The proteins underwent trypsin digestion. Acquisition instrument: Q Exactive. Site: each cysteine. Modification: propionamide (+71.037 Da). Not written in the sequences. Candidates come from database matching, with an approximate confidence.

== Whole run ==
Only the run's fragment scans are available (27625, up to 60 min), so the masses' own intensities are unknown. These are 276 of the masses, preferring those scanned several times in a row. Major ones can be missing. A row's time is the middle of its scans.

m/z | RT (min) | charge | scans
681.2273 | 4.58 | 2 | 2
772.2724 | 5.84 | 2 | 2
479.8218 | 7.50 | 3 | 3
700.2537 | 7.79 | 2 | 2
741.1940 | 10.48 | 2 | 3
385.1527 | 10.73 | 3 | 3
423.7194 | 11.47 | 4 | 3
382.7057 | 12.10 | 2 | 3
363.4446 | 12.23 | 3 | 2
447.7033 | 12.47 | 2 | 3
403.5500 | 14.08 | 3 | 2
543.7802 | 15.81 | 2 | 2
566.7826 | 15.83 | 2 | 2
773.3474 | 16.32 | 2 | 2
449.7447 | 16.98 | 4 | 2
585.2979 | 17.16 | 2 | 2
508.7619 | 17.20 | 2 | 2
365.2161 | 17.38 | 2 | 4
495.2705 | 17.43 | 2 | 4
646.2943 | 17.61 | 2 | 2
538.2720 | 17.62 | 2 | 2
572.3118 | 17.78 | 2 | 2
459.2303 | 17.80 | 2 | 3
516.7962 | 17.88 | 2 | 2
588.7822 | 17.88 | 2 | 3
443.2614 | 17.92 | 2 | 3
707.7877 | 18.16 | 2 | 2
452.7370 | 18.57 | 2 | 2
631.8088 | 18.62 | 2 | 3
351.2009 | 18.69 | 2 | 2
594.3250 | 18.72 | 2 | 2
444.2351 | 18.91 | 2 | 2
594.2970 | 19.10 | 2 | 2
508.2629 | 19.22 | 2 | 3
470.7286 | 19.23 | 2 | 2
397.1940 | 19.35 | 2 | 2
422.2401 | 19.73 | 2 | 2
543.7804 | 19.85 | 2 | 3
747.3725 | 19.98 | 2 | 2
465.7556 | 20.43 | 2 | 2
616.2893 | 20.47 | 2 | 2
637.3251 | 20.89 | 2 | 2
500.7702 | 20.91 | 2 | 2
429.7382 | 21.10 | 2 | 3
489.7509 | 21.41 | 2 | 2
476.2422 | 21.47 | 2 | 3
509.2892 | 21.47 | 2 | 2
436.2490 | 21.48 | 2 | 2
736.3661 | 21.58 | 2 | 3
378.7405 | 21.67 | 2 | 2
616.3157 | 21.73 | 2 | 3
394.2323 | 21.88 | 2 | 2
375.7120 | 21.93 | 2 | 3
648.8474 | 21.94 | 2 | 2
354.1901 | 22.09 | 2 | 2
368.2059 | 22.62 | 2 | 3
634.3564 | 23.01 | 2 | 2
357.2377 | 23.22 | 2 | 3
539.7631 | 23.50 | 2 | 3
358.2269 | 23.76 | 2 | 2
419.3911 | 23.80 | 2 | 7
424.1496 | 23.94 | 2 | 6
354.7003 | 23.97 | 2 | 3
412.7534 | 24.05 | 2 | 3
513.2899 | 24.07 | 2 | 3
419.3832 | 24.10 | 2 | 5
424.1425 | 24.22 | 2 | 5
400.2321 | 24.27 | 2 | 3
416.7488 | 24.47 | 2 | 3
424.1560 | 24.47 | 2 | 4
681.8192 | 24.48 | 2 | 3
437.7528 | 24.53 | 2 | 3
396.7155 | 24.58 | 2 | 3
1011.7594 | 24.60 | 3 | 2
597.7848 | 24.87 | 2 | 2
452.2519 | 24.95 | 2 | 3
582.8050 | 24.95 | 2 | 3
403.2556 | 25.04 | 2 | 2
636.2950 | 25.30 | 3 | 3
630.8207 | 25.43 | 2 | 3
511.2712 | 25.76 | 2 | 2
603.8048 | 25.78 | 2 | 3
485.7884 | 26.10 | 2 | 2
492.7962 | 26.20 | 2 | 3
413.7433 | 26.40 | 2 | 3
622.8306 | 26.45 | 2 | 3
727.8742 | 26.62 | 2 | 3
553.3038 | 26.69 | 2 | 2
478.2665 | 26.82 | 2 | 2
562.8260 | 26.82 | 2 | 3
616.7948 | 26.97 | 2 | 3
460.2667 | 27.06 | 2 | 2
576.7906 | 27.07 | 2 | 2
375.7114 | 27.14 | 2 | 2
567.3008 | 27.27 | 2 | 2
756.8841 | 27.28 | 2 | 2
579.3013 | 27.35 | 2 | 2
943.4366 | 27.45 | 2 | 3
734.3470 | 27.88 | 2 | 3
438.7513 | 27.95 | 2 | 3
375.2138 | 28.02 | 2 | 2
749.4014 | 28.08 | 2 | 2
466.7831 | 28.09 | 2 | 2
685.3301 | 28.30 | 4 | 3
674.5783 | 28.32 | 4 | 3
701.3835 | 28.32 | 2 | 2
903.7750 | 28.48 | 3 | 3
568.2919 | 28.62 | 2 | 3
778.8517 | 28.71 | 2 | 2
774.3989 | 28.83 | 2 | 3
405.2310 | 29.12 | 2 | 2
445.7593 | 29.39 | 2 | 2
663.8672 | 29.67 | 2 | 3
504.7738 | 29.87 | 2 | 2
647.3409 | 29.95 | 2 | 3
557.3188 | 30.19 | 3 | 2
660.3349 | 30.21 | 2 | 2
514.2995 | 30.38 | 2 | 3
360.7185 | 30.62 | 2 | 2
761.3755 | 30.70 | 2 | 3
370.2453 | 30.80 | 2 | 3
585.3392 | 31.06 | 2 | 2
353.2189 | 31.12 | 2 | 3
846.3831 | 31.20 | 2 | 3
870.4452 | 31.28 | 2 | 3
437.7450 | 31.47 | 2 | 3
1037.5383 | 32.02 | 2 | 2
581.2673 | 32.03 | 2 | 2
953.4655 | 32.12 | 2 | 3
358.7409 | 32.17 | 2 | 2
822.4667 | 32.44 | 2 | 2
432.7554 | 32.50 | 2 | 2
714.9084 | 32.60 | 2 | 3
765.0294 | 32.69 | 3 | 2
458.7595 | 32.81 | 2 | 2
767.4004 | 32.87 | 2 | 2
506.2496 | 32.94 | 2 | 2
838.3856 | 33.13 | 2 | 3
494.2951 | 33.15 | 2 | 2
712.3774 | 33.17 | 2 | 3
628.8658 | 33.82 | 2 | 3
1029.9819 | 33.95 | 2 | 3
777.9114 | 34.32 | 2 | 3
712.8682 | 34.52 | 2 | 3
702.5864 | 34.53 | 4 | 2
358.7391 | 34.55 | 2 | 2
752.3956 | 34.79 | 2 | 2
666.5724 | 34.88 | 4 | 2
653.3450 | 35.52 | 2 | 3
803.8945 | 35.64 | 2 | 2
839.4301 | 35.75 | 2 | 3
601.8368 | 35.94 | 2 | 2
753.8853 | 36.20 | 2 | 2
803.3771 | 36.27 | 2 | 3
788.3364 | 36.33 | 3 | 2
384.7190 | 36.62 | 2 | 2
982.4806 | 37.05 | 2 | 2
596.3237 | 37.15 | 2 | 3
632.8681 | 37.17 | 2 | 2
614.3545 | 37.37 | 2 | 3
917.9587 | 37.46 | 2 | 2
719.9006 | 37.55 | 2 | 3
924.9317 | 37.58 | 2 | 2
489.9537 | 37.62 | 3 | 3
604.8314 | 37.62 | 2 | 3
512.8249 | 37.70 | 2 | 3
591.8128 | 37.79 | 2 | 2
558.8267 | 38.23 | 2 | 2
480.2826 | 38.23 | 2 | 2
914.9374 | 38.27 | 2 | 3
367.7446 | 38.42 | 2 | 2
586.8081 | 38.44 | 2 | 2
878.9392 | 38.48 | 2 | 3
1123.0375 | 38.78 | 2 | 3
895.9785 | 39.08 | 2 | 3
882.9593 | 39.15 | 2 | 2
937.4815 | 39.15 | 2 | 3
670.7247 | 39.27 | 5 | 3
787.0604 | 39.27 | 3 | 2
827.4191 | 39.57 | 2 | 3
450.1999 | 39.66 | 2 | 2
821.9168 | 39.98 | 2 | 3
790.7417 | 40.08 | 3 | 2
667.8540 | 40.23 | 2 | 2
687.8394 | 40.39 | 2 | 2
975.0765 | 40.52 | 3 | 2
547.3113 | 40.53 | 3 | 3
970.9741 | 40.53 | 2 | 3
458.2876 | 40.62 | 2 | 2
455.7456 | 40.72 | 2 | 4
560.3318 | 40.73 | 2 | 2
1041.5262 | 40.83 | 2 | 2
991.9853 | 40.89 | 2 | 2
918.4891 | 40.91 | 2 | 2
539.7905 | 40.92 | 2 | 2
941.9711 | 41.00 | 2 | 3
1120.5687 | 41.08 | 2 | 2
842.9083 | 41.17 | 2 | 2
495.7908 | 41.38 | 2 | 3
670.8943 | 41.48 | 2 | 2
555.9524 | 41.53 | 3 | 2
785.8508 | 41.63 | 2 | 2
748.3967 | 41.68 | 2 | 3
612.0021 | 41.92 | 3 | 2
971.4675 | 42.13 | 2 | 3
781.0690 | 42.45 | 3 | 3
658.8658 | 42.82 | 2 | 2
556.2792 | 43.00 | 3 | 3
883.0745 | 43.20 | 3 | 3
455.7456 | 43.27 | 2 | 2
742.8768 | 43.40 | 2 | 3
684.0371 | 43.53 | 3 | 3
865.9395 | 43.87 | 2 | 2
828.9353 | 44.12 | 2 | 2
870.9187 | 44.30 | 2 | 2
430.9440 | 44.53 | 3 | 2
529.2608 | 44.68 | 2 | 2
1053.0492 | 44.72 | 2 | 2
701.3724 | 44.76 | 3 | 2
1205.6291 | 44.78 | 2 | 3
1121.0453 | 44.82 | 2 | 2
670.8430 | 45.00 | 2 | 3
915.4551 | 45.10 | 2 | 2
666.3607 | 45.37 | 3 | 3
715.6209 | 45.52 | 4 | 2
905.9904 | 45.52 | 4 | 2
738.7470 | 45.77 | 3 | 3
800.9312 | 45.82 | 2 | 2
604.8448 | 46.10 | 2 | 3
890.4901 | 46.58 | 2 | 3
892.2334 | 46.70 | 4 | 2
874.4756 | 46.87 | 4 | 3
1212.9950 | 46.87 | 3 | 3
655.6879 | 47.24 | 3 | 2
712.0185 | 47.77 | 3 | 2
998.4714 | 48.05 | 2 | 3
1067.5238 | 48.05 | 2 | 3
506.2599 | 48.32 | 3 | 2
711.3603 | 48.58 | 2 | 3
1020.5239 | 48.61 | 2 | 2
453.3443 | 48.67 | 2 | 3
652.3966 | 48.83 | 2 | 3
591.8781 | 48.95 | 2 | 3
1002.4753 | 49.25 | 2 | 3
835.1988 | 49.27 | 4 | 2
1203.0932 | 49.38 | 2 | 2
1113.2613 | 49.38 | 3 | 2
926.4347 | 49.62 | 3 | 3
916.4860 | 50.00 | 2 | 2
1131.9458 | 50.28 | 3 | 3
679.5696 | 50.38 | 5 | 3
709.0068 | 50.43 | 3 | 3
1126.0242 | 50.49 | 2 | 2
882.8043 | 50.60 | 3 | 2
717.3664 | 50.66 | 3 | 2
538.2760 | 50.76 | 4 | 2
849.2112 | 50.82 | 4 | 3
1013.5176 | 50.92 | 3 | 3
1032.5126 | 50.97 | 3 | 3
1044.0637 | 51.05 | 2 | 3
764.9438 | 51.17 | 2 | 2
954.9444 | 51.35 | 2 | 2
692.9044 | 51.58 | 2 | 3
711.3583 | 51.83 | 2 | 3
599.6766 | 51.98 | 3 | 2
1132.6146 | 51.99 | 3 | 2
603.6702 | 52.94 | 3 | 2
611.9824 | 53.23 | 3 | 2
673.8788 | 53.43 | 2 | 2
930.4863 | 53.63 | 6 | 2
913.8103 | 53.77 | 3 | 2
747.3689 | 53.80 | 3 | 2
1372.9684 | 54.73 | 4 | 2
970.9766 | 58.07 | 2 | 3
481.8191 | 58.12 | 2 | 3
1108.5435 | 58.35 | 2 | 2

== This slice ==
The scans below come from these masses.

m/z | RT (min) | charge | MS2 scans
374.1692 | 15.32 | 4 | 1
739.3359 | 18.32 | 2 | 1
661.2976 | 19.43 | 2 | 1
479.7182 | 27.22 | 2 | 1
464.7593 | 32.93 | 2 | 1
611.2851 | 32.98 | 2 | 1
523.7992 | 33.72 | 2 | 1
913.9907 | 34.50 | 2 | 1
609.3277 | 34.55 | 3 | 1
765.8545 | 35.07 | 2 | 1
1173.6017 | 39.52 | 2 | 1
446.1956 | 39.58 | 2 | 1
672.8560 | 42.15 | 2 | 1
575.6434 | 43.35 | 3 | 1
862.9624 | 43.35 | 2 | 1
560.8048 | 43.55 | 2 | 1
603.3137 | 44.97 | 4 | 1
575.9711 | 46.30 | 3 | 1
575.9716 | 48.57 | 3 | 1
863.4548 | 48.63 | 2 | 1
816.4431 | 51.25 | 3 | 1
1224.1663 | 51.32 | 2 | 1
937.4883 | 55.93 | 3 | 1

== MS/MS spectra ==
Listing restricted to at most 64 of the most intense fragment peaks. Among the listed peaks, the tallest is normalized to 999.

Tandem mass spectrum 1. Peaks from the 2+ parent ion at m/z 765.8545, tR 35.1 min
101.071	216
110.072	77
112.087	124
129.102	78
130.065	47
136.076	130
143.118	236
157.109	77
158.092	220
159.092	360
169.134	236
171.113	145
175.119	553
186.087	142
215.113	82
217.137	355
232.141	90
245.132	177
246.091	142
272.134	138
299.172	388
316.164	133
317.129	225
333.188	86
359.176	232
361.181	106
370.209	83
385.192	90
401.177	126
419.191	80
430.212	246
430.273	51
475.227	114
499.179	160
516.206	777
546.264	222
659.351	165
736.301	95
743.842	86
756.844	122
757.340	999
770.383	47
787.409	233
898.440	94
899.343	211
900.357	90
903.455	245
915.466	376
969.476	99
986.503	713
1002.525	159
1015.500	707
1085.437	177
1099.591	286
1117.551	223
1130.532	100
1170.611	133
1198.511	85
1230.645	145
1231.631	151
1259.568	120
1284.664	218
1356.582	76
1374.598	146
Proposed sequence: RDEDGYYWITGR - 99%
Peak assignments: {"757.34": "precursor-NH3(2+)", "516.21": "b4", "1015.50": "y8", "175.12": "y1", "159.09": "W immonium", "158.09": "y1-NH3", "899.34": "b7", "1085.44": "b8", "499.18": "b4-NH3", "1374.60": "y11", "272.13": "b2", "316.16": "y3-NH3", "136.08": "Y immonium", "401.18": "b3", "112.09": "R-NH3 immonium", "756.84": "precursor-H2O(2+)", "1259.57": "y10", "1130.53": "y9", "736.30": "b6", "232.14": "y2", "333.19": "y3", "1198.51": "b9", "215.11": "y2-NH3", "157.11": "y1-H2O", "1356.58": "b11"}
Probable second peptide in the scan: GIQLDVSEQELAAR, charge 2, m/z 764.91; its peaks: b2 171.11, b3 299.17, y8 903.46, y9 1002.53, y10 1117.55

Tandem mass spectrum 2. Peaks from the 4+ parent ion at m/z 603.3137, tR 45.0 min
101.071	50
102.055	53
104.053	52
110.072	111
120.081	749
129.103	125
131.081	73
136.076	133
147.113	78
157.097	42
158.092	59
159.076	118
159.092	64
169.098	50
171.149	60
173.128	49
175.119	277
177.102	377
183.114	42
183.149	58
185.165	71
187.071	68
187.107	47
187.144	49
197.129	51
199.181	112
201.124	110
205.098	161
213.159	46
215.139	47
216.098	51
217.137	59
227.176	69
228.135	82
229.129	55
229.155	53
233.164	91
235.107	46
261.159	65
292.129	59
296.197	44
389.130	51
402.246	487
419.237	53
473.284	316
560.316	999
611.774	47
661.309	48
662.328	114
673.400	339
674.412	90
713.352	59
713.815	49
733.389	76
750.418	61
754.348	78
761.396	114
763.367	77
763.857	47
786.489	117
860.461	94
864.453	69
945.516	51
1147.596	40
Proposed sequence: GFSGEDATPALHGADVVLISAGVAR - 90%
Peak assignments: {"560.32": "y6", "120.08": "F immonium", "402.25": "y4", "177.10": "a2", "673.40": "y7", "473.28": "y5", "175.12": "y1", "205.10": "b2", "129.10": "GV-CO internal", "159.08": "SA internal", "786.49": "y8", "199.18": "LI-CO internal", "110.07": "H immonium", "201.12": "IS internal", "228.14": "AGV internal", "754.35": "b16-H2O(2+)", "131.08": "SA-CO internal", "185.17": "VL-CO internal", "227.18": "LI internal", "187.07": "GE internal", "292.13": "b3", "158.09": "y1-NH3", "229.13": "y2-NH3", "102.06": "E immonium", "419.24": "PALH internal", "216.10": "SAG internal", "389.13": "SGED internal", "169.10": "PA internal", "173.13": "IS-CO internal", "713.82": "b15(2+)", "611.77": "b13-H2O(2+)", "213.16": "VL internal", "235.11": "FS internal", "183.11": "IS-H2O internal", "157.10": "GV internal"}

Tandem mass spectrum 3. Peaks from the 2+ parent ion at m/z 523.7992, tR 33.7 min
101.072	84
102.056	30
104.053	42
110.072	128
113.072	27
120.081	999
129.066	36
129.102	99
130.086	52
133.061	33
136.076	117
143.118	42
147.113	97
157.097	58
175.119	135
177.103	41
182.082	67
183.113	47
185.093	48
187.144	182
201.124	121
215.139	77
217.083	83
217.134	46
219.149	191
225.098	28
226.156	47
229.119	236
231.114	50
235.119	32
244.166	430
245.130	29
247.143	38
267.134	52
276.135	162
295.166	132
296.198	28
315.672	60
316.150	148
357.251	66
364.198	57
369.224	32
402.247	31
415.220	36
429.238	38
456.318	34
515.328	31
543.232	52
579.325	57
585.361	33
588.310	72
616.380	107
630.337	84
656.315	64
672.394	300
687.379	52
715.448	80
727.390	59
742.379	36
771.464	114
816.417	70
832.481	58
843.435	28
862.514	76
Proposed sequence: GAFVSEVLPK - 99%
Peak assignments: {"120.08": "F immonium", "244.17": "y2", "672.39": "y6", "276.14": "b3", "316.15": "VSE internal", "771.46": "y7", "129.10": "y1-H2O", "147.11": "y1", "101.07": "a2", "357.25": "y3", "130.09": "y1-NH3", "226.16": "y2-H2O", "429.24": "SEVL internal", "129.07": "b2", "415.22": "VSEV internal", "456.32": "y4", "585.36": "y5", "102.06": "E immonium"}

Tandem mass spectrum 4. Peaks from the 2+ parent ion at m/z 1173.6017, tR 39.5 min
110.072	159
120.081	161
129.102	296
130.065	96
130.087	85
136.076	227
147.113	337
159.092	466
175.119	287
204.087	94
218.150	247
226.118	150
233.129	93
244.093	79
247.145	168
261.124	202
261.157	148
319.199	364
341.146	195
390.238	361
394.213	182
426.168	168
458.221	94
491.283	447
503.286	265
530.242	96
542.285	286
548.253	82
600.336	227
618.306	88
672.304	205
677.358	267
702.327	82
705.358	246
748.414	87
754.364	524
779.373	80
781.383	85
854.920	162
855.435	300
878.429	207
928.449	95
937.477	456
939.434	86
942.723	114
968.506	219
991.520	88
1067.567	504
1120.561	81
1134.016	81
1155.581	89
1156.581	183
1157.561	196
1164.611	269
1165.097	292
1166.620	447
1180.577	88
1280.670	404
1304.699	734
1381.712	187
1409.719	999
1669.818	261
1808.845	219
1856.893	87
Proposed sequence: AWQRPDTIVVNEPYWTATAK - 99%
Peak assignments: {"1409.72": "b12", "754.36": "b6", "1067.57": "b9", "159.09": "W immonium", "937.48": "y8", "491.28": "y5", "1166.62": "b10", "1280.67": "b11", "319.20": "y3", "390.24": "y4", "147.11": "y1", "129.10": "y1-H2O", "1165.10": "precursor-NH3(2+)", "542.29": "b4", "1164.61": "precursor-H2O(2+)", "677.36": "y6", "1669.82": "b14", "218.15": "y2", "705.36": "b12(2+)", "136.08": "Y immonium", "968.51": "b8", "261.12": "PY internal", "341.15": "NEP internal", "928.45": "b15(2+)", "233.13": "PY-CO internal", "1180.58": "y10", "130.09": "y1-NH3", "548.25": "PYWT internal", "244.09": "NE internal"}

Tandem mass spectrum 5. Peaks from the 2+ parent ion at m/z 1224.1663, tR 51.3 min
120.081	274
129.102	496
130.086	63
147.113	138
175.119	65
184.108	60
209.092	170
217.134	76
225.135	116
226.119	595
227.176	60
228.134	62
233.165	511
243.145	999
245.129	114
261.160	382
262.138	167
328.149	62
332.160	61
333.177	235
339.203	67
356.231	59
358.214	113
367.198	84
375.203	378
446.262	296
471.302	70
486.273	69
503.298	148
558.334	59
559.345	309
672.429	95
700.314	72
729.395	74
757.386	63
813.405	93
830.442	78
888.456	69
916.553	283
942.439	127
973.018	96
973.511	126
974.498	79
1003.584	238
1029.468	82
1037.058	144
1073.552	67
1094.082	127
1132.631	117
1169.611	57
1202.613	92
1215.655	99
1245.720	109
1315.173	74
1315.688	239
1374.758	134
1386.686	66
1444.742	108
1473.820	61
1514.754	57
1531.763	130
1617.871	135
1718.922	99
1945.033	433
Proposed sequence: FINKPETGSVELESPFILLADK - 99%
Peak assignments: {"243.15": "b2-H2O", "233.17": "a2", "129.10": "y1-H2O", "1945.03": "y18", "261.16": "b2", "375.20": "b3", "559.35": "y5", "446.26": "y4", "916.55": "y8", "120.08": "F immonium", "1315.69": "b12", "1003.58": "y9", "333.18": "y3", "262.14": "y2", "503.30": "b4", "1037.06": "y19(2+)", "147.11": "y1", "1617.87": "y15", "1374.76": "y12", "1531.76": "b14", "1094.08": "y20(2+)", "973.51": "y18(2+) 13C", "1132.63": "y10", "245.13": "PF internal", "358.21": "PFI internal", "1245.72": "y11", "1444.74": "b13", "1215.66": "precursor-NH3(2+)", "1718.92": "y16", "973.02": "y18(2+)", "672.43": "y6", "813.41": "b7-NH3", "1202.61": "b11", "974.50": "b9", "830.44": "b7", "217.13": "PF-CO internal", "729.40": "b6", "888.46": "b16(2+)", "486.27": "b4-NH3", "1073.55": "b10", "130.09": "y1-NH3", "757.39": "b14-H2O(2+)", "328.15": "PET internal", "228.13": "IN internal", "1473.82": "y13", "332.16": "SPF internal", "227.18": "IL internal", "356.23": "INK internal", "1514.75": "b14-NH3"}

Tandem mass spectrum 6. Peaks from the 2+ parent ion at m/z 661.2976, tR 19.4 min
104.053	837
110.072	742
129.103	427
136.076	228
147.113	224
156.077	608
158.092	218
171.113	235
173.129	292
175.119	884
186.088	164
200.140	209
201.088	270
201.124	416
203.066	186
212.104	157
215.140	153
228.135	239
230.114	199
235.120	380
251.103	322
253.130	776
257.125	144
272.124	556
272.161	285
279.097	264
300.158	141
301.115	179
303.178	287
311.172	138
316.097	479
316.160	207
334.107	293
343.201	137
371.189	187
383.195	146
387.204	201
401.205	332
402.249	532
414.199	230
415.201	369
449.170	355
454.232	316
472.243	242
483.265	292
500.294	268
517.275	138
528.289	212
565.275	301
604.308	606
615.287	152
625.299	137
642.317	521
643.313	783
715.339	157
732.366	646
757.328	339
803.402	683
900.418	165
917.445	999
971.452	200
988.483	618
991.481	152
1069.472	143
Proposed sequence: DSMANAQSDVGAR - 99%
Peak assignments: {"917.45": "y9", "175.12": "y1", "104.05": "M immonium", "803.40": "y8", "732.37": "y7", "988.48": "y10", "604.31": "y6", "272.12": "DVG internal", "402.25": "y4", "316.10": "b3-H2O", "334.11": "b3", "303.18": "y3", "228.14": "VGA internal", "158.09": "y1-NH3", "971.45": "y10-NH3", "203.07": "b2", "900.42": "y9-NH3", "715.34": "y7-NH3", "257.13": "ANA internal", "517.28": "y5"}

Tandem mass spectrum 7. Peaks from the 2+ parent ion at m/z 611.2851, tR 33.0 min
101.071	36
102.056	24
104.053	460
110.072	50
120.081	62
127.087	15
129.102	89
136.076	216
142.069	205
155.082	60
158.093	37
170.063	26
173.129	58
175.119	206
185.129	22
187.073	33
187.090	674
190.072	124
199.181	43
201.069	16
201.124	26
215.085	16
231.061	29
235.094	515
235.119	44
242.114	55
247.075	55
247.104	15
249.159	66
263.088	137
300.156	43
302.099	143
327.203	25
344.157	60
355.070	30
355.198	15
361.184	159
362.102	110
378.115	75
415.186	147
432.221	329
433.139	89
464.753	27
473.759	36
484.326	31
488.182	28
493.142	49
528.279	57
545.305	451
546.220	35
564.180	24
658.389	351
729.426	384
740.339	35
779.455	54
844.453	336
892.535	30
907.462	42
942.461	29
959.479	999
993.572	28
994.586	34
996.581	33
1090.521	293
Proposed sequence: MMDDALLAGER - 99%
Peak assignments: {"959.48": "y9", "235.09": "a2", "104.05": "M immonium", "545.31": "y5", "729.43": "y7", "658.39": "y6", "844.45": "y8", "432.22": "y4", "1090.52": "y10", "175.12": "y1", "361.18": "y3", "415.19": "DDAL internal", "302.10": "DDA internal", "263.09": "b2", "362.10": "MDD internal", "433.14": "MDDA internal", "378.12": "b3", "344.16": "y3-NH3", "528.28": "y5-NH3", "247.08": "MD internal", "493.14": "b4", "300.16": "DAL internal", "158.09": "y1-NH3", "187.07": "DA internal", "942.46": "y9-NH3", "231.06": "DD internal", "564.18": "b5", "102.06": "E immonium", "185.13": "AL internal"}

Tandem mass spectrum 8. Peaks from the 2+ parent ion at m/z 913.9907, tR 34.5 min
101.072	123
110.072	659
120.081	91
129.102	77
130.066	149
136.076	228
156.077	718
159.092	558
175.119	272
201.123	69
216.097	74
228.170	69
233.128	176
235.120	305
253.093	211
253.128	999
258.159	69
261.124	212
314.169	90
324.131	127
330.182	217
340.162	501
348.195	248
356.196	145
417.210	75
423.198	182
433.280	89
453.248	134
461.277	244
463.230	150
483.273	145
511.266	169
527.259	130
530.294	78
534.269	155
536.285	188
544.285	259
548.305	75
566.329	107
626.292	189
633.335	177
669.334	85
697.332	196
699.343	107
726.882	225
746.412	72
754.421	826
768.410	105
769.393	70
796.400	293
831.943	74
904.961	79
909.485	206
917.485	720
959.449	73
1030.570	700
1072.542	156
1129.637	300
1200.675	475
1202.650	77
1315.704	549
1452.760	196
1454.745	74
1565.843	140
Proposed sequence: YPLHDAVIYPLPSGQR selected as M+1 - 99%
Peak assignments: {"754.42": "y7", "917.49": "y8", "1030.57": "y9", "110.07": "H immonium", "1315.70": "y12", "1200.68": "y11", "1129.64": "y10", "796.40": "b7", "175.12": "y1", "544.29": "y5", "136.08": "Y immonium", "726.88": "y13(2+)", "261.12": "b2", "253.09": "HD internal", "909.49": "b8", "697.33": "b6", "1452.76": "y13", "626.29": "b5", "423.20": "HDAV internal", "633.34": "PLHDAV internal", "233.13": "a2", "511.27": "b4", "1072.54": "b9", "534.27": "PLHDA internal", "463.23": "PLHD internal", "483.27": "a4", "356.20": "b3-H2O", "1565.84": "y14", "527.26": "y5-NH3", "324.13": "HDA internal", "101.07": "Q immonium", "768.41": "a7", "669.33": "a6"}

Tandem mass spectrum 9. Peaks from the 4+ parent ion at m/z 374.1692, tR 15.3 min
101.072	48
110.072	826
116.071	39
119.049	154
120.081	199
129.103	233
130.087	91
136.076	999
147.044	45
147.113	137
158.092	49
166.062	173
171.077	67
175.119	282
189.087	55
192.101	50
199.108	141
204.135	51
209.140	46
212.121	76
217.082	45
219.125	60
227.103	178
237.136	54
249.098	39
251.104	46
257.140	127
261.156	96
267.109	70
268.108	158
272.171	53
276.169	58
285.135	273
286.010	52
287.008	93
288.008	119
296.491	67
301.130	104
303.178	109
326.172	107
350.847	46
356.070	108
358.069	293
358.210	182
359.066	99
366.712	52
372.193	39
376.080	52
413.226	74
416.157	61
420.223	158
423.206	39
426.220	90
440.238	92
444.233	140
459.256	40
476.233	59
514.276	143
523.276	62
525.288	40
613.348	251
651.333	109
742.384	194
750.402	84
Proposed sequence: YTDYHVQM(ox)HQR - 90%
Peak assignments: {"136.08": "Y immonium", "110.07": "H immonium", "175.12": "y1", "444.23": "y7-CH4SO(2+)", "651.33": "y5-CH4SO", "303.18": "y2", "440.24": "y3", "750.40": "y6-CH4SO", "523.28": "y4-CH4SO", "416.16": "DYH internal", "476.23": "y7(2+)", "158.09": "y1-NH3", "101.07": "Q immonium", "423.21": "y3-NH3"}

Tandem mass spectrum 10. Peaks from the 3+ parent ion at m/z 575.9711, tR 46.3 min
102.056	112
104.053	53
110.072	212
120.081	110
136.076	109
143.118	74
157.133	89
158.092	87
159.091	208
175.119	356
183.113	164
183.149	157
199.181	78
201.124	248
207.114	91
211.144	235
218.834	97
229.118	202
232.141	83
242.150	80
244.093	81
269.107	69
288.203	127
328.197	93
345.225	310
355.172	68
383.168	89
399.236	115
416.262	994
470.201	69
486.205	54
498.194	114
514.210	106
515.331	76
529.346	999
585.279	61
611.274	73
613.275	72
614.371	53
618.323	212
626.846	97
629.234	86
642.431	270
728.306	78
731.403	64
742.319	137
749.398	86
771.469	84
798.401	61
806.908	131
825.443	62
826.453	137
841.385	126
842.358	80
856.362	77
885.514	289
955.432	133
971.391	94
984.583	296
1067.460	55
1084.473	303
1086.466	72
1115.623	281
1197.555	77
Proposed sequence: LN(deam)GSTHMVNELIAGLR - 99%
Peak assignments: {"529.35": "y5", "416.26": "y4", "175.12": "y1", "345.23": "y3", "1084.47": "b10", "984.58": "y9", "885.51": "y8", "1115.62": "y10", "642.43": "y6", "201.12": "a2", "110.07": "H immonium", "229.12": "b2", "742.32": "b7", "955.43": "b9", "806.91": "y15(2+)", "288.20": "y2", "841.39": "b8", "399.24": "y4-NH3", "102.06": "E immonium", "626.85": "y11(2+)", "328.20": "y3-NH3", "383.17": "GSTH internal", "158.09": "y1-NH3", "749.40": "y14(2+)", "771.47": "y7", "244.09": "NE internal", "242.15": "IAG internal", "1197.56": "b11", "611.27": "b6", "269.11": "HM internal", "798.40": "y15-NH3(2+)", "104.05": "M immonium"}

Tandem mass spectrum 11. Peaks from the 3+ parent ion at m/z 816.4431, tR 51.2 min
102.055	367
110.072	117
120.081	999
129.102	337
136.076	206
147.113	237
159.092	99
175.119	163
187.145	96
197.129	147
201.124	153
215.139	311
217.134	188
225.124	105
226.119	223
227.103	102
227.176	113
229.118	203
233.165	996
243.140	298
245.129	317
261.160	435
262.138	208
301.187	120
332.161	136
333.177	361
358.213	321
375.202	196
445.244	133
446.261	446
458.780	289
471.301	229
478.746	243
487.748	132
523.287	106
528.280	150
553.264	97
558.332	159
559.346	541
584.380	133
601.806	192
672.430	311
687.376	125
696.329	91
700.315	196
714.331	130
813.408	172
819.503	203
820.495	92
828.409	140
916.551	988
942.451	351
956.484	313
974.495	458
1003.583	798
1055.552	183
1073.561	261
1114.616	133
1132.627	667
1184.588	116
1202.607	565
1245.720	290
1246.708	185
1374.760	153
The same neutral mass as scan 5, in a different charge state and at about the same time. Shared peaks include that scan's y4, y5, y6, y8, y9, y10, y11 and y12.
Proposed sequence: FINKPETGSVELESPFILLADK - 99%
Peak assignments: {"120.08": "F immonium", "233.17": "a2", "916.55": "y8", "1003.58": "y9", "1132.63": "y10", "1202.61": "b11", "559.35": "y5", "974.50": "b9", "446.26": "y4", "261.16": "b2", "102.06": "E immonium", "333.18": "y3", "129.10": "y1-H2O", "358.21": "PFI internal", "245.13": "PF internal", "956.48": "b9-H2O", "672.43": "y6", "1245.72": "y11", "458.78": "y8(2+)", "1073.56": "b10", "478.75": "b9-H2O(2+)", "147.11": "y1", "471.30": "PFIL internal", "262.14": "y2", "819.50": "y7", "229.12": "VE internal", "375.20": "b3", "601.81": "b11(2+)", "217.13": "PF-CO internal", "1055.55": "b10-H2O", "813.41": "b7-NH3", "1374.76": "y12", "201.12": "VE-CO internal", "528.28": "b10-H2O(2+)", "332.16": "SPF internal", "584.38": "PFILL internal", "1114.62": "y10-H2O", "445.24": "SPFI internal", "487.75": "b9(2+)", "1184.59": "b11-H2O", "227.18": "IL internal", "227.10": "PE internal"}

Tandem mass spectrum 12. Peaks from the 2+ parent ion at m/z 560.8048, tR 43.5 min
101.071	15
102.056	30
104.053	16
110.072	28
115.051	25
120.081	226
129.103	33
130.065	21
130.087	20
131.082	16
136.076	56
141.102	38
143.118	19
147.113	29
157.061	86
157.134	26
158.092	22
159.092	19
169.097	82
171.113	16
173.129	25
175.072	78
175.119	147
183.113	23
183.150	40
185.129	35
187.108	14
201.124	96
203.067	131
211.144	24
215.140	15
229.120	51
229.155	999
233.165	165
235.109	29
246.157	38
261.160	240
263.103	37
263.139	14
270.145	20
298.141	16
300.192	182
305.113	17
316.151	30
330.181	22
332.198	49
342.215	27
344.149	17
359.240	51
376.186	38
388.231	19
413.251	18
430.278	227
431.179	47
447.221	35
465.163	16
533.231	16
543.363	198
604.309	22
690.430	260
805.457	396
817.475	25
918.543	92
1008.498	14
Proposed sequence: SDIDFIALAR - 99%
Peak assignments: {"805.46": "y7", "690.43": "y6", "261.16": "FI internal", "430.28": "y4", "120.08": "F immonium", "543.36": "y5", "233.17": "FI-CO internal", "175.12": "y1", "203.07": "b2", "201.12": "DI-CO internal", "918.54": "y8", "175.07": "a2", "359.24": "y3", "229.12": "DI internal", "332.20": "FIA internal", "431.18": "b4", "376.19": "IDF internal", "246.16": "y2", "263.10": "DF internal", "185.13": "IA internal", "447.22": "DFIA internal", "316.15": "b3", "235.11": "DF-CO internal", "342.22": "y3-NH3", "157.13": "IA-CO internal", "158.09": "y1-NH3", "413.25": "y4-NH3", "298.14": "b3-H2O"}

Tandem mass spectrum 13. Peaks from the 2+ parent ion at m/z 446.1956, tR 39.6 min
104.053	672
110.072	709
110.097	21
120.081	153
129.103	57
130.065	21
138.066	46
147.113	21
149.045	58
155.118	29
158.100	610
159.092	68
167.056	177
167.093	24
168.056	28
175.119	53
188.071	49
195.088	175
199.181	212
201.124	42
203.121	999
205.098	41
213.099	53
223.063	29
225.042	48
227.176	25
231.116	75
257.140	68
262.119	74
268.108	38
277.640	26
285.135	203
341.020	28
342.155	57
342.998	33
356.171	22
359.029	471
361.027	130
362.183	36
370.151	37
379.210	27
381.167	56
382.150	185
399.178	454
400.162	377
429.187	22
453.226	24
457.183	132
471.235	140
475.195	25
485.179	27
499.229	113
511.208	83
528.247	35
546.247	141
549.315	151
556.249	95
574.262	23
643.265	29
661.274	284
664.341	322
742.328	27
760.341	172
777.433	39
Proposed sequence: MVDFHGW - 99%
Peak assignments: {"203.12": "a2", "110.07": "H immonium", "104.05": "M immonium", "399.18": "y3", "400.16": "DFH internal", "661.27": "y5", "285.14": "FH internal", "195.09": "HG internal", "760.34": "y6", "120.08": "F immonium", "546.25": "y4", "457.18": "DFHG internal", "499.23": "VDFH internal", "231.12": "b2", "262.12": "y2", "159.09": "W immonium", "257.14": "FH-CO internal", "342.16": "FHG internal", "381.17": "y3-H2O", "205.10": "y1", "643.27": "y5-H2O", "742.33": "y6-H2O", "167.09": "HG-CO internal"}

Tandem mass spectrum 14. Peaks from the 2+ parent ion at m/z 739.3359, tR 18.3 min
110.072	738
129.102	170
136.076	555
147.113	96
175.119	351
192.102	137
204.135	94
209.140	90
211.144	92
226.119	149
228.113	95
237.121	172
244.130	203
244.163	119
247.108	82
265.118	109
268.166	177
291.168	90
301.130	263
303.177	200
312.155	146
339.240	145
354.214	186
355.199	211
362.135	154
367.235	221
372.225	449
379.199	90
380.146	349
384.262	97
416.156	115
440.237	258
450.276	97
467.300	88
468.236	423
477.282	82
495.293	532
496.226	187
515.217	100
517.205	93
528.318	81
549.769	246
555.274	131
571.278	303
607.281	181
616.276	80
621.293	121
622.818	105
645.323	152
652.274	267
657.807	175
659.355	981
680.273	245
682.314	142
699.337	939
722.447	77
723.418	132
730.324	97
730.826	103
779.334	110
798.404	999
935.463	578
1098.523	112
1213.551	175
Against scan 9, the neutral mass is about 15.99 Da lighter. Shared peaks include scan 9's y1, y2 and y3. Moved by the same mass, divided by the ion's charge: scan 9's y7(2+) to 468.24.
Proposed sequence: YTDYHVQMHQR - 99%
Peak assignments: {"798.40": "y6", "699.34": "y5", "110.07": "H immonium", "935.46": "y7", "136.08": "Y immonium", "468.24": "y7(2+)", "175.12": "y1", "380.15": "b3", "571.28": "y4", "652.27": "b10(2+)", "301.13": "YH internal", "440.24": "y3", "549.77": "y8(2+)", "680.27": "b5", "303.18": "y2", "607.28": "y9(2+)", "657.81": "y10(2+)", "1213.55": "y9", "237.12": "a2", "362.14": "b3-H2O", "682.31": "y5-NH3", "416.16": "DYH internal", "1098.52": "y8", "779.33": "b6", "265.12": "b2", "730.83": "precursor-NH3(2+)", "730.32": "precursor-H2O(2+)", "517.21": "TDYH internal", "247.11": "b2-H2O"}

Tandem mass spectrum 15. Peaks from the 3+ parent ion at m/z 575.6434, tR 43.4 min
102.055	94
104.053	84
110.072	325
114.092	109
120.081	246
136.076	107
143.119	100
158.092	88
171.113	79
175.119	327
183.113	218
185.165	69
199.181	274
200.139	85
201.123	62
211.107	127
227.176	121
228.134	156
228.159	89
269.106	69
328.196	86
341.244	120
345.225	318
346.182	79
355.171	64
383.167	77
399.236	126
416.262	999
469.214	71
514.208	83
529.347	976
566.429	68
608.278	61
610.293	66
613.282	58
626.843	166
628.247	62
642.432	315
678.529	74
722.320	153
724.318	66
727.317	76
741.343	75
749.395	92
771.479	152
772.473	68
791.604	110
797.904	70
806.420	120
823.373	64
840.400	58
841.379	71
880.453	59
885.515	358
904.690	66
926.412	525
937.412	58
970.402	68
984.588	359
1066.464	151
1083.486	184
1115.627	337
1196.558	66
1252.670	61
Against scan 10, the neutral mass is about 0.98 Da lighter. Recurring here: scan 10's y5, y6, y7, y8, y9, y10, y11(2+) and y14(2+). Shifted by that mass: that scan's b2 to 228.13, b6 to 610.29, b7 to 741.34, b8 to 840.40, b10 to 1083.49.
Proposed sequence: LNGSTHMVNELIAGLR - 99%
Peak assignments: {"416.26": "y4", "529.35": "y5", "984.59": "y9", "885.52": "y8", "1115.63": "y10", "175.12": "y1", "110.07": "H immonium", "345.23": "y3", "642.43": "y6", "199.18": "LI-CO internal", "1083.49": "b10", "626.84": "y11(2+)", "228.13": "b2", "771.48": "y7", "1066.46": "b10-NH3", "211.11": "b2-NH3", "399.24": "y4-NH3", "227.18": "LI internal", "806.42": "y15(2+)", "143.12": "GL-CO internal", "102.06": "E immonium", "749.40": "y14(2+)", "158.09": "y1-NH3", "328.20": "y3-NH3", "200.14": "a2", "104.05": "M immonium", "171.11": "GL internal", "383.17": "GSTH internal", "741.34": "b7", "469.21": "b9-NH3(2+)", "797.90": "y15-NH3(2+)", "269.11": "HM internal", "1196.56": "b11", "724.32": "b7-NH3", "610.29": "b6", "823.37": "b8-NH3", "1252.67": "y11", "937.41": "b9-NH3", "840.40": "b8"}

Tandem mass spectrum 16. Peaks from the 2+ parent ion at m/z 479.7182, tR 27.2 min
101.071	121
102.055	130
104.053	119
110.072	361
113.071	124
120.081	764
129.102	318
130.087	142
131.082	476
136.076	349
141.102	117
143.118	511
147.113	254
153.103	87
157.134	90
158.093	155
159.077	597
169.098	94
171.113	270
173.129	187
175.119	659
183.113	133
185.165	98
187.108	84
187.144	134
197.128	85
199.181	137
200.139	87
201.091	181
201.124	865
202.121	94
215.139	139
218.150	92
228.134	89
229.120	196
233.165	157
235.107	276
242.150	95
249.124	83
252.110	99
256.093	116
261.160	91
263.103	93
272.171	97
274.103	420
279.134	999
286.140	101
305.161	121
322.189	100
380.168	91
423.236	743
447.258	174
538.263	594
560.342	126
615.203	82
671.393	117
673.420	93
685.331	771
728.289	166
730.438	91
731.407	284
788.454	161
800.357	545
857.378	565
Proposed sequence: TGDFDTFR - 99%
Peak assignments: {"685.33": "y5", "120.08": "F immonium", "423.24": "y3", "175.12": "y1", "159.08": "b2", "538.26": "y4", "857.38": "y7", "800.36": "y6", "131.08": "a2", "274.10": "b3", "235.11": "DF-CO internal", "158.09": "y1-NH3", "305.16": "y2-NH3", "256.09": "b3-H2O", "322.19": "y2", "263.10": "DF internal", "249.12": "TF internal"}

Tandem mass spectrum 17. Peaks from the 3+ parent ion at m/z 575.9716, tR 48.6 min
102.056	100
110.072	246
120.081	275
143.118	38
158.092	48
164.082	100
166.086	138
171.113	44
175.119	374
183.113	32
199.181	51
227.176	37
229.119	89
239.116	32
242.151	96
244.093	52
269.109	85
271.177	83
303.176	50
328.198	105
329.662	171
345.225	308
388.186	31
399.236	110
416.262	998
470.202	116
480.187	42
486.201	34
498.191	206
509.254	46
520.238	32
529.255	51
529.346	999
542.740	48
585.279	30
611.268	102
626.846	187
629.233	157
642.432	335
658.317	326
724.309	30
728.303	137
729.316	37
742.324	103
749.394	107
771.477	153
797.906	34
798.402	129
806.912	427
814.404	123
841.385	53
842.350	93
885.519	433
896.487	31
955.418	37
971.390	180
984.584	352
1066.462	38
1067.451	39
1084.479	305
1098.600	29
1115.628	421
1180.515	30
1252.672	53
Same precursor as scan 10, but 2 min later. The peaks in common include scan 10's y6, y7, y8, y9, y10, y11(2+), y14(2+) and y15(2+).
Proposed sequence: LN(deam)GSTHMVNELIAGLR - 99%
Peak assignments: {"529.35": "y5", "416.26": "y4", "885.52": "y8", "806.91": "y15(2+)", "1115.63": "y10", "175.12": "y1", "984.58": "y9", "642.43": "y6", "345.23": "y3", "1084.48": "b10", "110.07": "H immonium", "626.85": "y11(2+)", "771.48": "y7", "798.40": "y15-NH3(2+)", "399.24": "y4-NH3", "749.39": "y14(2+)", "328.20": "y3-NH3", "742.32": "b7", "102.06": "E immonium", "242.15": "IAG internal", "229.12": "b2", "269.11": "b3-NH3", "271.18": "y2-NH3", "1252.67": "y11", "841.39": "b8", "244.09": "NE internal", "199.18": "LI-CO internal", "542.74": "b10(2+)", "158.09": "y1-NH3", "171.11": "GL internal", "1067.45": "b10-NH3", "1066.46": "b10-H2O", "143.12": "GL-CO internal", "955.42": "b9", "227.18": "LI internal", "797.91": "y15-H2O(2+)", "239.12": "TH internal", "1180.52": "b11-NH3", "724.31": "b7-H2O", "1098.60": "y10-NH3"}

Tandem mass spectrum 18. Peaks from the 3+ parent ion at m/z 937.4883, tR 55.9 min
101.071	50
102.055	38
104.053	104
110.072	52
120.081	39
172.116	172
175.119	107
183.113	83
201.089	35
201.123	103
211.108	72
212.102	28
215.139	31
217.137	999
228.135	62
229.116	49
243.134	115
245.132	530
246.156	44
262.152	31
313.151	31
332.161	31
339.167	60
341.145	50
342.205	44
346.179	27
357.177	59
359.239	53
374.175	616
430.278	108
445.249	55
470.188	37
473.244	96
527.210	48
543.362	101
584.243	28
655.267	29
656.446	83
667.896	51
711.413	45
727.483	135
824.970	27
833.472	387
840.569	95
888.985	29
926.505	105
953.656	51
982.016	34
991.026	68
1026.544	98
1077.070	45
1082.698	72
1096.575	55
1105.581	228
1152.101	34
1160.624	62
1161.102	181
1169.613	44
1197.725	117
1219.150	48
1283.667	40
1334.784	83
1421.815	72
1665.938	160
Proposed sequence: MIEVQGTAEGEPFSHDELLALLALAR - 99%
Peak assignments: {"217.14": "a2", "374.18": "b3", "245.13": "b2", "833.47": "y15(2+)", "1105.58": "y21(2+)", "1161.10": "y22-NH3(2+)", "1665.94": "y15", "727.48": "y7", "1197.73": "y11", "243.13": "IE internal", "430.28": "y4", "175.12": "y1", "926.51": "y17(2+)", "104.05": "M immonium", "543.36": "y5", "1026.54": "y19(2+)", "473.24": "b4", "840.57": "y8", "1334.78": "y12", "656.45": "y6", "1082.70": "y10", "1421.82": "y13", "991.03": "y18(2+)", "228.14": "VQ internal", "339.17": "EVQ-H2O internal", "357.18": "EVQ internal", "445.25": "a4", "1096.58": "y21-H2O(2+)", "359.24": "y3", "110.07": "H immonium", "953.66": "y9", "667.90": "y12(2+)", "101.07": "Q immonium", "1219.15": "y23(2+)", "711.41": "y13(2+)", "1077.07": "y20(2+)", "1169.61": "y22(2+)", "342.21": "IEV internal", "246.16": "y2", "1283.67": "y24(2+)", "120.08": "F immonium", "102.06": "E immonium", "201.09": "AE internal", "982.02": "y18-H2O(2+)", "332.16": "PFS internal", "215.14": "IE-CO internal", "888.99": "y16-H2O(2+)", "346.18": "a3"}

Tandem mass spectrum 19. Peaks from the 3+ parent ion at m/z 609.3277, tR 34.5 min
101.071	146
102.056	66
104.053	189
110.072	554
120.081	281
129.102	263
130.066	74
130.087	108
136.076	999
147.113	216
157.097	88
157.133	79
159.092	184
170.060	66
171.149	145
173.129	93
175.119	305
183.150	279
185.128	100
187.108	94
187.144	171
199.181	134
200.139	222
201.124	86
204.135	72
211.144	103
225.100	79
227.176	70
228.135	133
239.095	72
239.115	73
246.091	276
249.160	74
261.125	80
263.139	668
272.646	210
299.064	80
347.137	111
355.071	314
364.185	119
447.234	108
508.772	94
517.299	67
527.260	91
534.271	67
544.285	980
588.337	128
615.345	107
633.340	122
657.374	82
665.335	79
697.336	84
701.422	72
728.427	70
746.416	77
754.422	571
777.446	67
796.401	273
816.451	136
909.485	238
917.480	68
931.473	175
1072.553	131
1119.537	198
Proposed sequence: YPLHDAVIYPLPSGQR - 99%
Peak assignments: {"136.08": "Y immonium", "544.29": "y5", "754.42": "y7", "110.07": "H immonium", "175.12": "y1", "183.15": "PL-CO internal", "796.40": "b7", "909.49": "b8", "272.65": "y5(2+)", "101.07": "Q immonium", "1072.55": "b9", "633.34": "PLHDAV internal", "447.23": "y4", "211.14": "PL internal", "527.26": "y5-NH3", "697.34": "b6", "657.37": "y6", "261.13": "b2", "917.48": "y8", "534.27": "PLHDA internal"}

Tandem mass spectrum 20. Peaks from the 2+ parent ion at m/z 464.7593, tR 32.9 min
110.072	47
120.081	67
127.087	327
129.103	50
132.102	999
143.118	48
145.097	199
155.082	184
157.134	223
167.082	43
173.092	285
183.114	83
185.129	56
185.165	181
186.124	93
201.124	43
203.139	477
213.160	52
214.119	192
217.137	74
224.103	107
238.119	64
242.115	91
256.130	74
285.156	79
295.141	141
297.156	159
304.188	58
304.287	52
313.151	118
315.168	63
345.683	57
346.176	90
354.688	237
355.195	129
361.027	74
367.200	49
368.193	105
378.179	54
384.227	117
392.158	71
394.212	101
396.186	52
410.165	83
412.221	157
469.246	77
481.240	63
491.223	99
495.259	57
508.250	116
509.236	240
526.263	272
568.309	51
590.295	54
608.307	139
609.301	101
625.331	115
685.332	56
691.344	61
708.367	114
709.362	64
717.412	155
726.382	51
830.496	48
Proposed sequence: GPSAVNVTAI - 99%
Peak assignments: {"132.10": "y1", "203.14": "y2", "127.09": "a2", "173.09": "TA internal", "526.26": "b6", "509.24": "b6-NH3", "145.10": "TA-CO internal", "214.12": "a3", "155.08": "b2", "297.16": "NVT-H2O internal", "412.22": "b5", "295.14": "b4-H2O", "608.31": "b7-NH3", "313.15": "b4", "384.23": "a5", "508.25": "b6-H2O", "625.33": "b7", "708.37": "b8-H2O", "224.10": "b3-H2O", "394.21": "b5-H2O", "242.12": "b3", "183.11": "VT-H2O internal", "285.16": "a4", "256.13": "PSA internal", "238.12": "PSA-H2O internal", "315.17": "NVT internal", "304.19": "y3", "185.13": "y2-H2O", "568.31": "PSAVNV internal", "726.38": "b8", "201.12": "VT internal"}

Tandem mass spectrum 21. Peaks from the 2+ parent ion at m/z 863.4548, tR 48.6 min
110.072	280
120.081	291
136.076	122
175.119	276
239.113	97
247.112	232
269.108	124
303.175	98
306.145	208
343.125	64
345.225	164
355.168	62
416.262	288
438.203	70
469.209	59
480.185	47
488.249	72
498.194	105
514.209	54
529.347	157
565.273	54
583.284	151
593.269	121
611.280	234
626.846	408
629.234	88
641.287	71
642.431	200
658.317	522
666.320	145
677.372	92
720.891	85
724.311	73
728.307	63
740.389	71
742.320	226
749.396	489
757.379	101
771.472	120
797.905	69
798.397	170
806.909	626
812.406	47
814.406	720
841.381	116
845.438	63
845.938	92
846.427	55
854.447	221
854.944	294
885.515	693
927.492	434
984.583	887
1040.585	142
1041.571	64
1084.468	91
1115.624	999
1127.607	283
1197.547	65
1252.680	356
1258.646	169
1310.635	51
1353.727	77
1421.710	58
The same neutral mass as scan 17, at another charge and at about the same time. Shared peaks include scan 17's y7, y8, y9, y10, y11, y11(2+), y14(2+) and y15(2+).
Proposed sequence: LN(deam)GSTHMVNELIAGLR - 99%
Peak assignments: {"1115.62": "y10", "984.58": "y9", "885.52": "y8", "806.91": "y15(2+)", "749.40": "y14(2+)", "626.85": "y11(2+)", "1252.68": "y11", "854.94": "precursor-NH3(2+)", "416.26": "y4", "110.07": "H immonium", "175.12": "y1", "611.28": "b6", "742.32": "b7", "854.45": "precursor-H2O(2+)", "642.43": "y6", "798.40": "y15-NH3(2+)", "345.23": "y3", "529.35": "y5", "583.28": "a6", "269.11": "HM internal", "593.27": "b6-H2O", "771.47": "y7", "841.38": "b8", "239.11": "TH internal", "677.37": "y12(2+)", "1084.47": "b10", "720.89": "y13(2+)", "1353.73": "y12", "724.31": "b7-H2O", "740.39": "y14-H2O(2+)", "797.91": "y15-H2O(2+)", "1197.55": "b11", "469.21": "b9-H2O(2+)", "1310.64": "b12"}

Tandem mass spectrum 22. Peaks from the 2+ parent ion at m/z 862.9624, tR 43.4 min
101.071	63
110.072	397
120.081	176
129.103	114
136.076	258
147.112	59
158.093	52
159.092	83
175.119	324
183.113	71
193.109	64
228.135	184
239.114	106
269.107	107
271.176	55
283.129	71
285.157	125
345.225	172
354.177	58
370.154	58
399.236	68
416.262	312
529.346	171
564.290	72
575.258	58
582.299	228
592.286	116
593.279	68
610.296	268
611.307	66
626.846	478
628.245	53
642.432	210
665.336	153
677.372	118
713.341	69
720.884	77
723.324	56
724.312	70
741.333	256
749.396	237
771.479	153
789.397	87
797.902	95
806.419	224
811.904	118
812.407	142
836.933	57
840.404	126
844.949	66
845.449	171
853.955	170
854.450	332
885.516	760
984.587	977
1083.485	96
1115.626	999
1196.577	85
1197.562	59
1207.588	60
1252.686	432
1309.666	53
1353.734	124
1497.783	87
Same neutral mass as scan 15, in a different charge state and at about the same time. Recurring here: that scan's y7, y8, y9, y10, y11, y11(2+), y14(2+) and y15(2+).
Proposed sequence: LNGSTHMVNELIAGLR - 99%
Peak assignments: {"1115.63": "y10", "984.59": "y9", "885.52": "y8", "626.85": "y11(2+)", "1252.69": "y11", "110.07": "H immonium", "854.45": "precursor-NH3(2+)", "175.12": "y1", "416.26": "y4", "610.30": "b6", "741.33": "b7", "749.40": "y14(2+)", "582.30": "a6", "806.42": "y15(2+)", "642.43": "y6", "228.14": "b2", "345.23": "y3", "529.35": "y5", "853.96": "precursor-H2O(2+)", "771.48": "y7", "812.41": "a8", "840.40": "b8", "285.16": "b3", "1353.73": "y12", "677.37": "y12(2+)", "592.29": "b6-H2O", "269.11": "HM internal", "239.11": "TH internal", "1083.49": "b10", "797.90": "y15-NH3(2+)", "1497.78": "y14", "1196.58": "b11", "720.88": "y13(2+)", "724.31": "b7-NH3", "713.34": "a7", "399.24": "y4-NH3", "370.15": "THM internal", "354.18": "b4-H2O", "723.32": "b7-H2O", "271.18": "y2-NH3", "1309.67": "b12", "158.09": "y1-NH3"}

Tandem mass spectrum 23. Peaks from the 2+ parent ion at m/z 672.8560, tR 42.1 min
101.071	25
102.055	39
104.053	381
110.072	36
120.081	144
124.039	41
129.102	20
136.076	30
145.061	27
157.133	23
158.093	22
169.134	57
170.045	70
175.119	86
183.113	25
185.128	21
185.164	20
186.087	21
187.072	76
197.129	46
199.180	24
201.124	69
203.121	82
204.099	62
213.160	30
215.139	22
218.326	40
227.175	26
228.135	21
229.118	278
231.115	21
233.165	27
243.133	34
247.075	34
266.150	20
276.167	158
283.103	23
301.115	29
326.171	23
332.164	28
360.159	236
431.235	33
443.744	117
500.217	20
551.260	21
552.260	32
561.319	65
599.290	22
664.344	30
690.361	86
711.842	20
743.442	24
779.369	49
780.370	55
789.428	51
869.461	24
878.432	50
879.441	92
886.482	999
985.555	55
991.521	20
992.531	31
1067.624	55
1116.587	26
Proposed sequence: LDMVPVECVIR - 99%
Peak assignments: {"886.48": "y7", "104.05": "M immonium", "229.12": "b2", "360.16": "b3", "443.74": "y7(2+)", "690.36": "y5", "175.12": "y1", "203.12": "MV-CO internal", "201.12": "a2", "561.32": "y4", "169.13": "VP-CO internal", "985.56": "y8", "789.43": "y6", "197.13": "VP internal", "102.06": "E immonium", "247.08": "DM internal", "213.16": "VI internal", "664.34": "precursor-NH3(2+)", "332.16": "a3", "1116.59": "y9", "869.46": "y7-NH3", "326.17": "PVE internal", "158.09": "y1-NH3", "599.29": "PVECV internal", "231.12": "MV internal", "185.16": "VI-CO internal", "500.22": "PVEC internal"}

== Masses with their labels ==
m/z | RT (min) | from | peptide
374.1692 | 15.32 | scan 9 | YTDYHVQM(ox)HQR
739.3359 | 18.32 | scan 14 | YTDYHVQMHQR
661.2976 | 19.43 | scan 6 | DSMANAQSDVGAR
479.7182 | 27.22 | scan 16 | TGDFDTFR
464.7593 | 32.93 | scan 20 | GPSAVNVTAI
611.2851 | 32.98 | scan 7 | MMDDALLAGER
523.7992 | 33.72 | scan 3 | GAFVSEVLPK
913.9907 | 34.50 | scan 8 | YPLHDAVIYPLPSGQR selected as M+1
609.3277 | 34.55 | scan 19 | YPLHDAVIYPLPSGQR
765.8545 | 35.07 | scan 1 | RDEDGYYWITGR
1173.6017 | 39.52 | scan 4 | AWQRPDTIVVNEPYWTATAK
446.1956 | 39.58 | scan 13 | MVDFHGW
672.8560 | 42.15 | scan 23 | LDMVPVECVIR
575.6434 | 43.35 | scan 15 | LNGSTHMVNELIAGLR
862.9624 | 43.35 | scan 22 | LNGSTHMVNELIAGLR
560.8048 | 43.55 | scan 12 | SDIDFIALAR
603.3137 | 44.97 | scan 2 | GFSGEDATPALHGADVVLISAGVAR
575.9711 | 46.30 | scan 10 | LN(deam)GSTHMVNELIAGLR
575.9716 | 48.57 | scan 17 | LN(deam)GSTHMVNELIAGLR
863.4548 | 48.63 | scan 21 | LN(deam)GSTHMVNELIAGLR
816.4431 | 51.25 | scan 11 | FINKPETGSVELESPFILLADK
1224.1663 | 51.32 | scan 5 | FINKPETGSVELESPFILLADK
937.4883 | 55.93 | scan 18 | MIEVQGTAEGEPFSHDELLALLALAR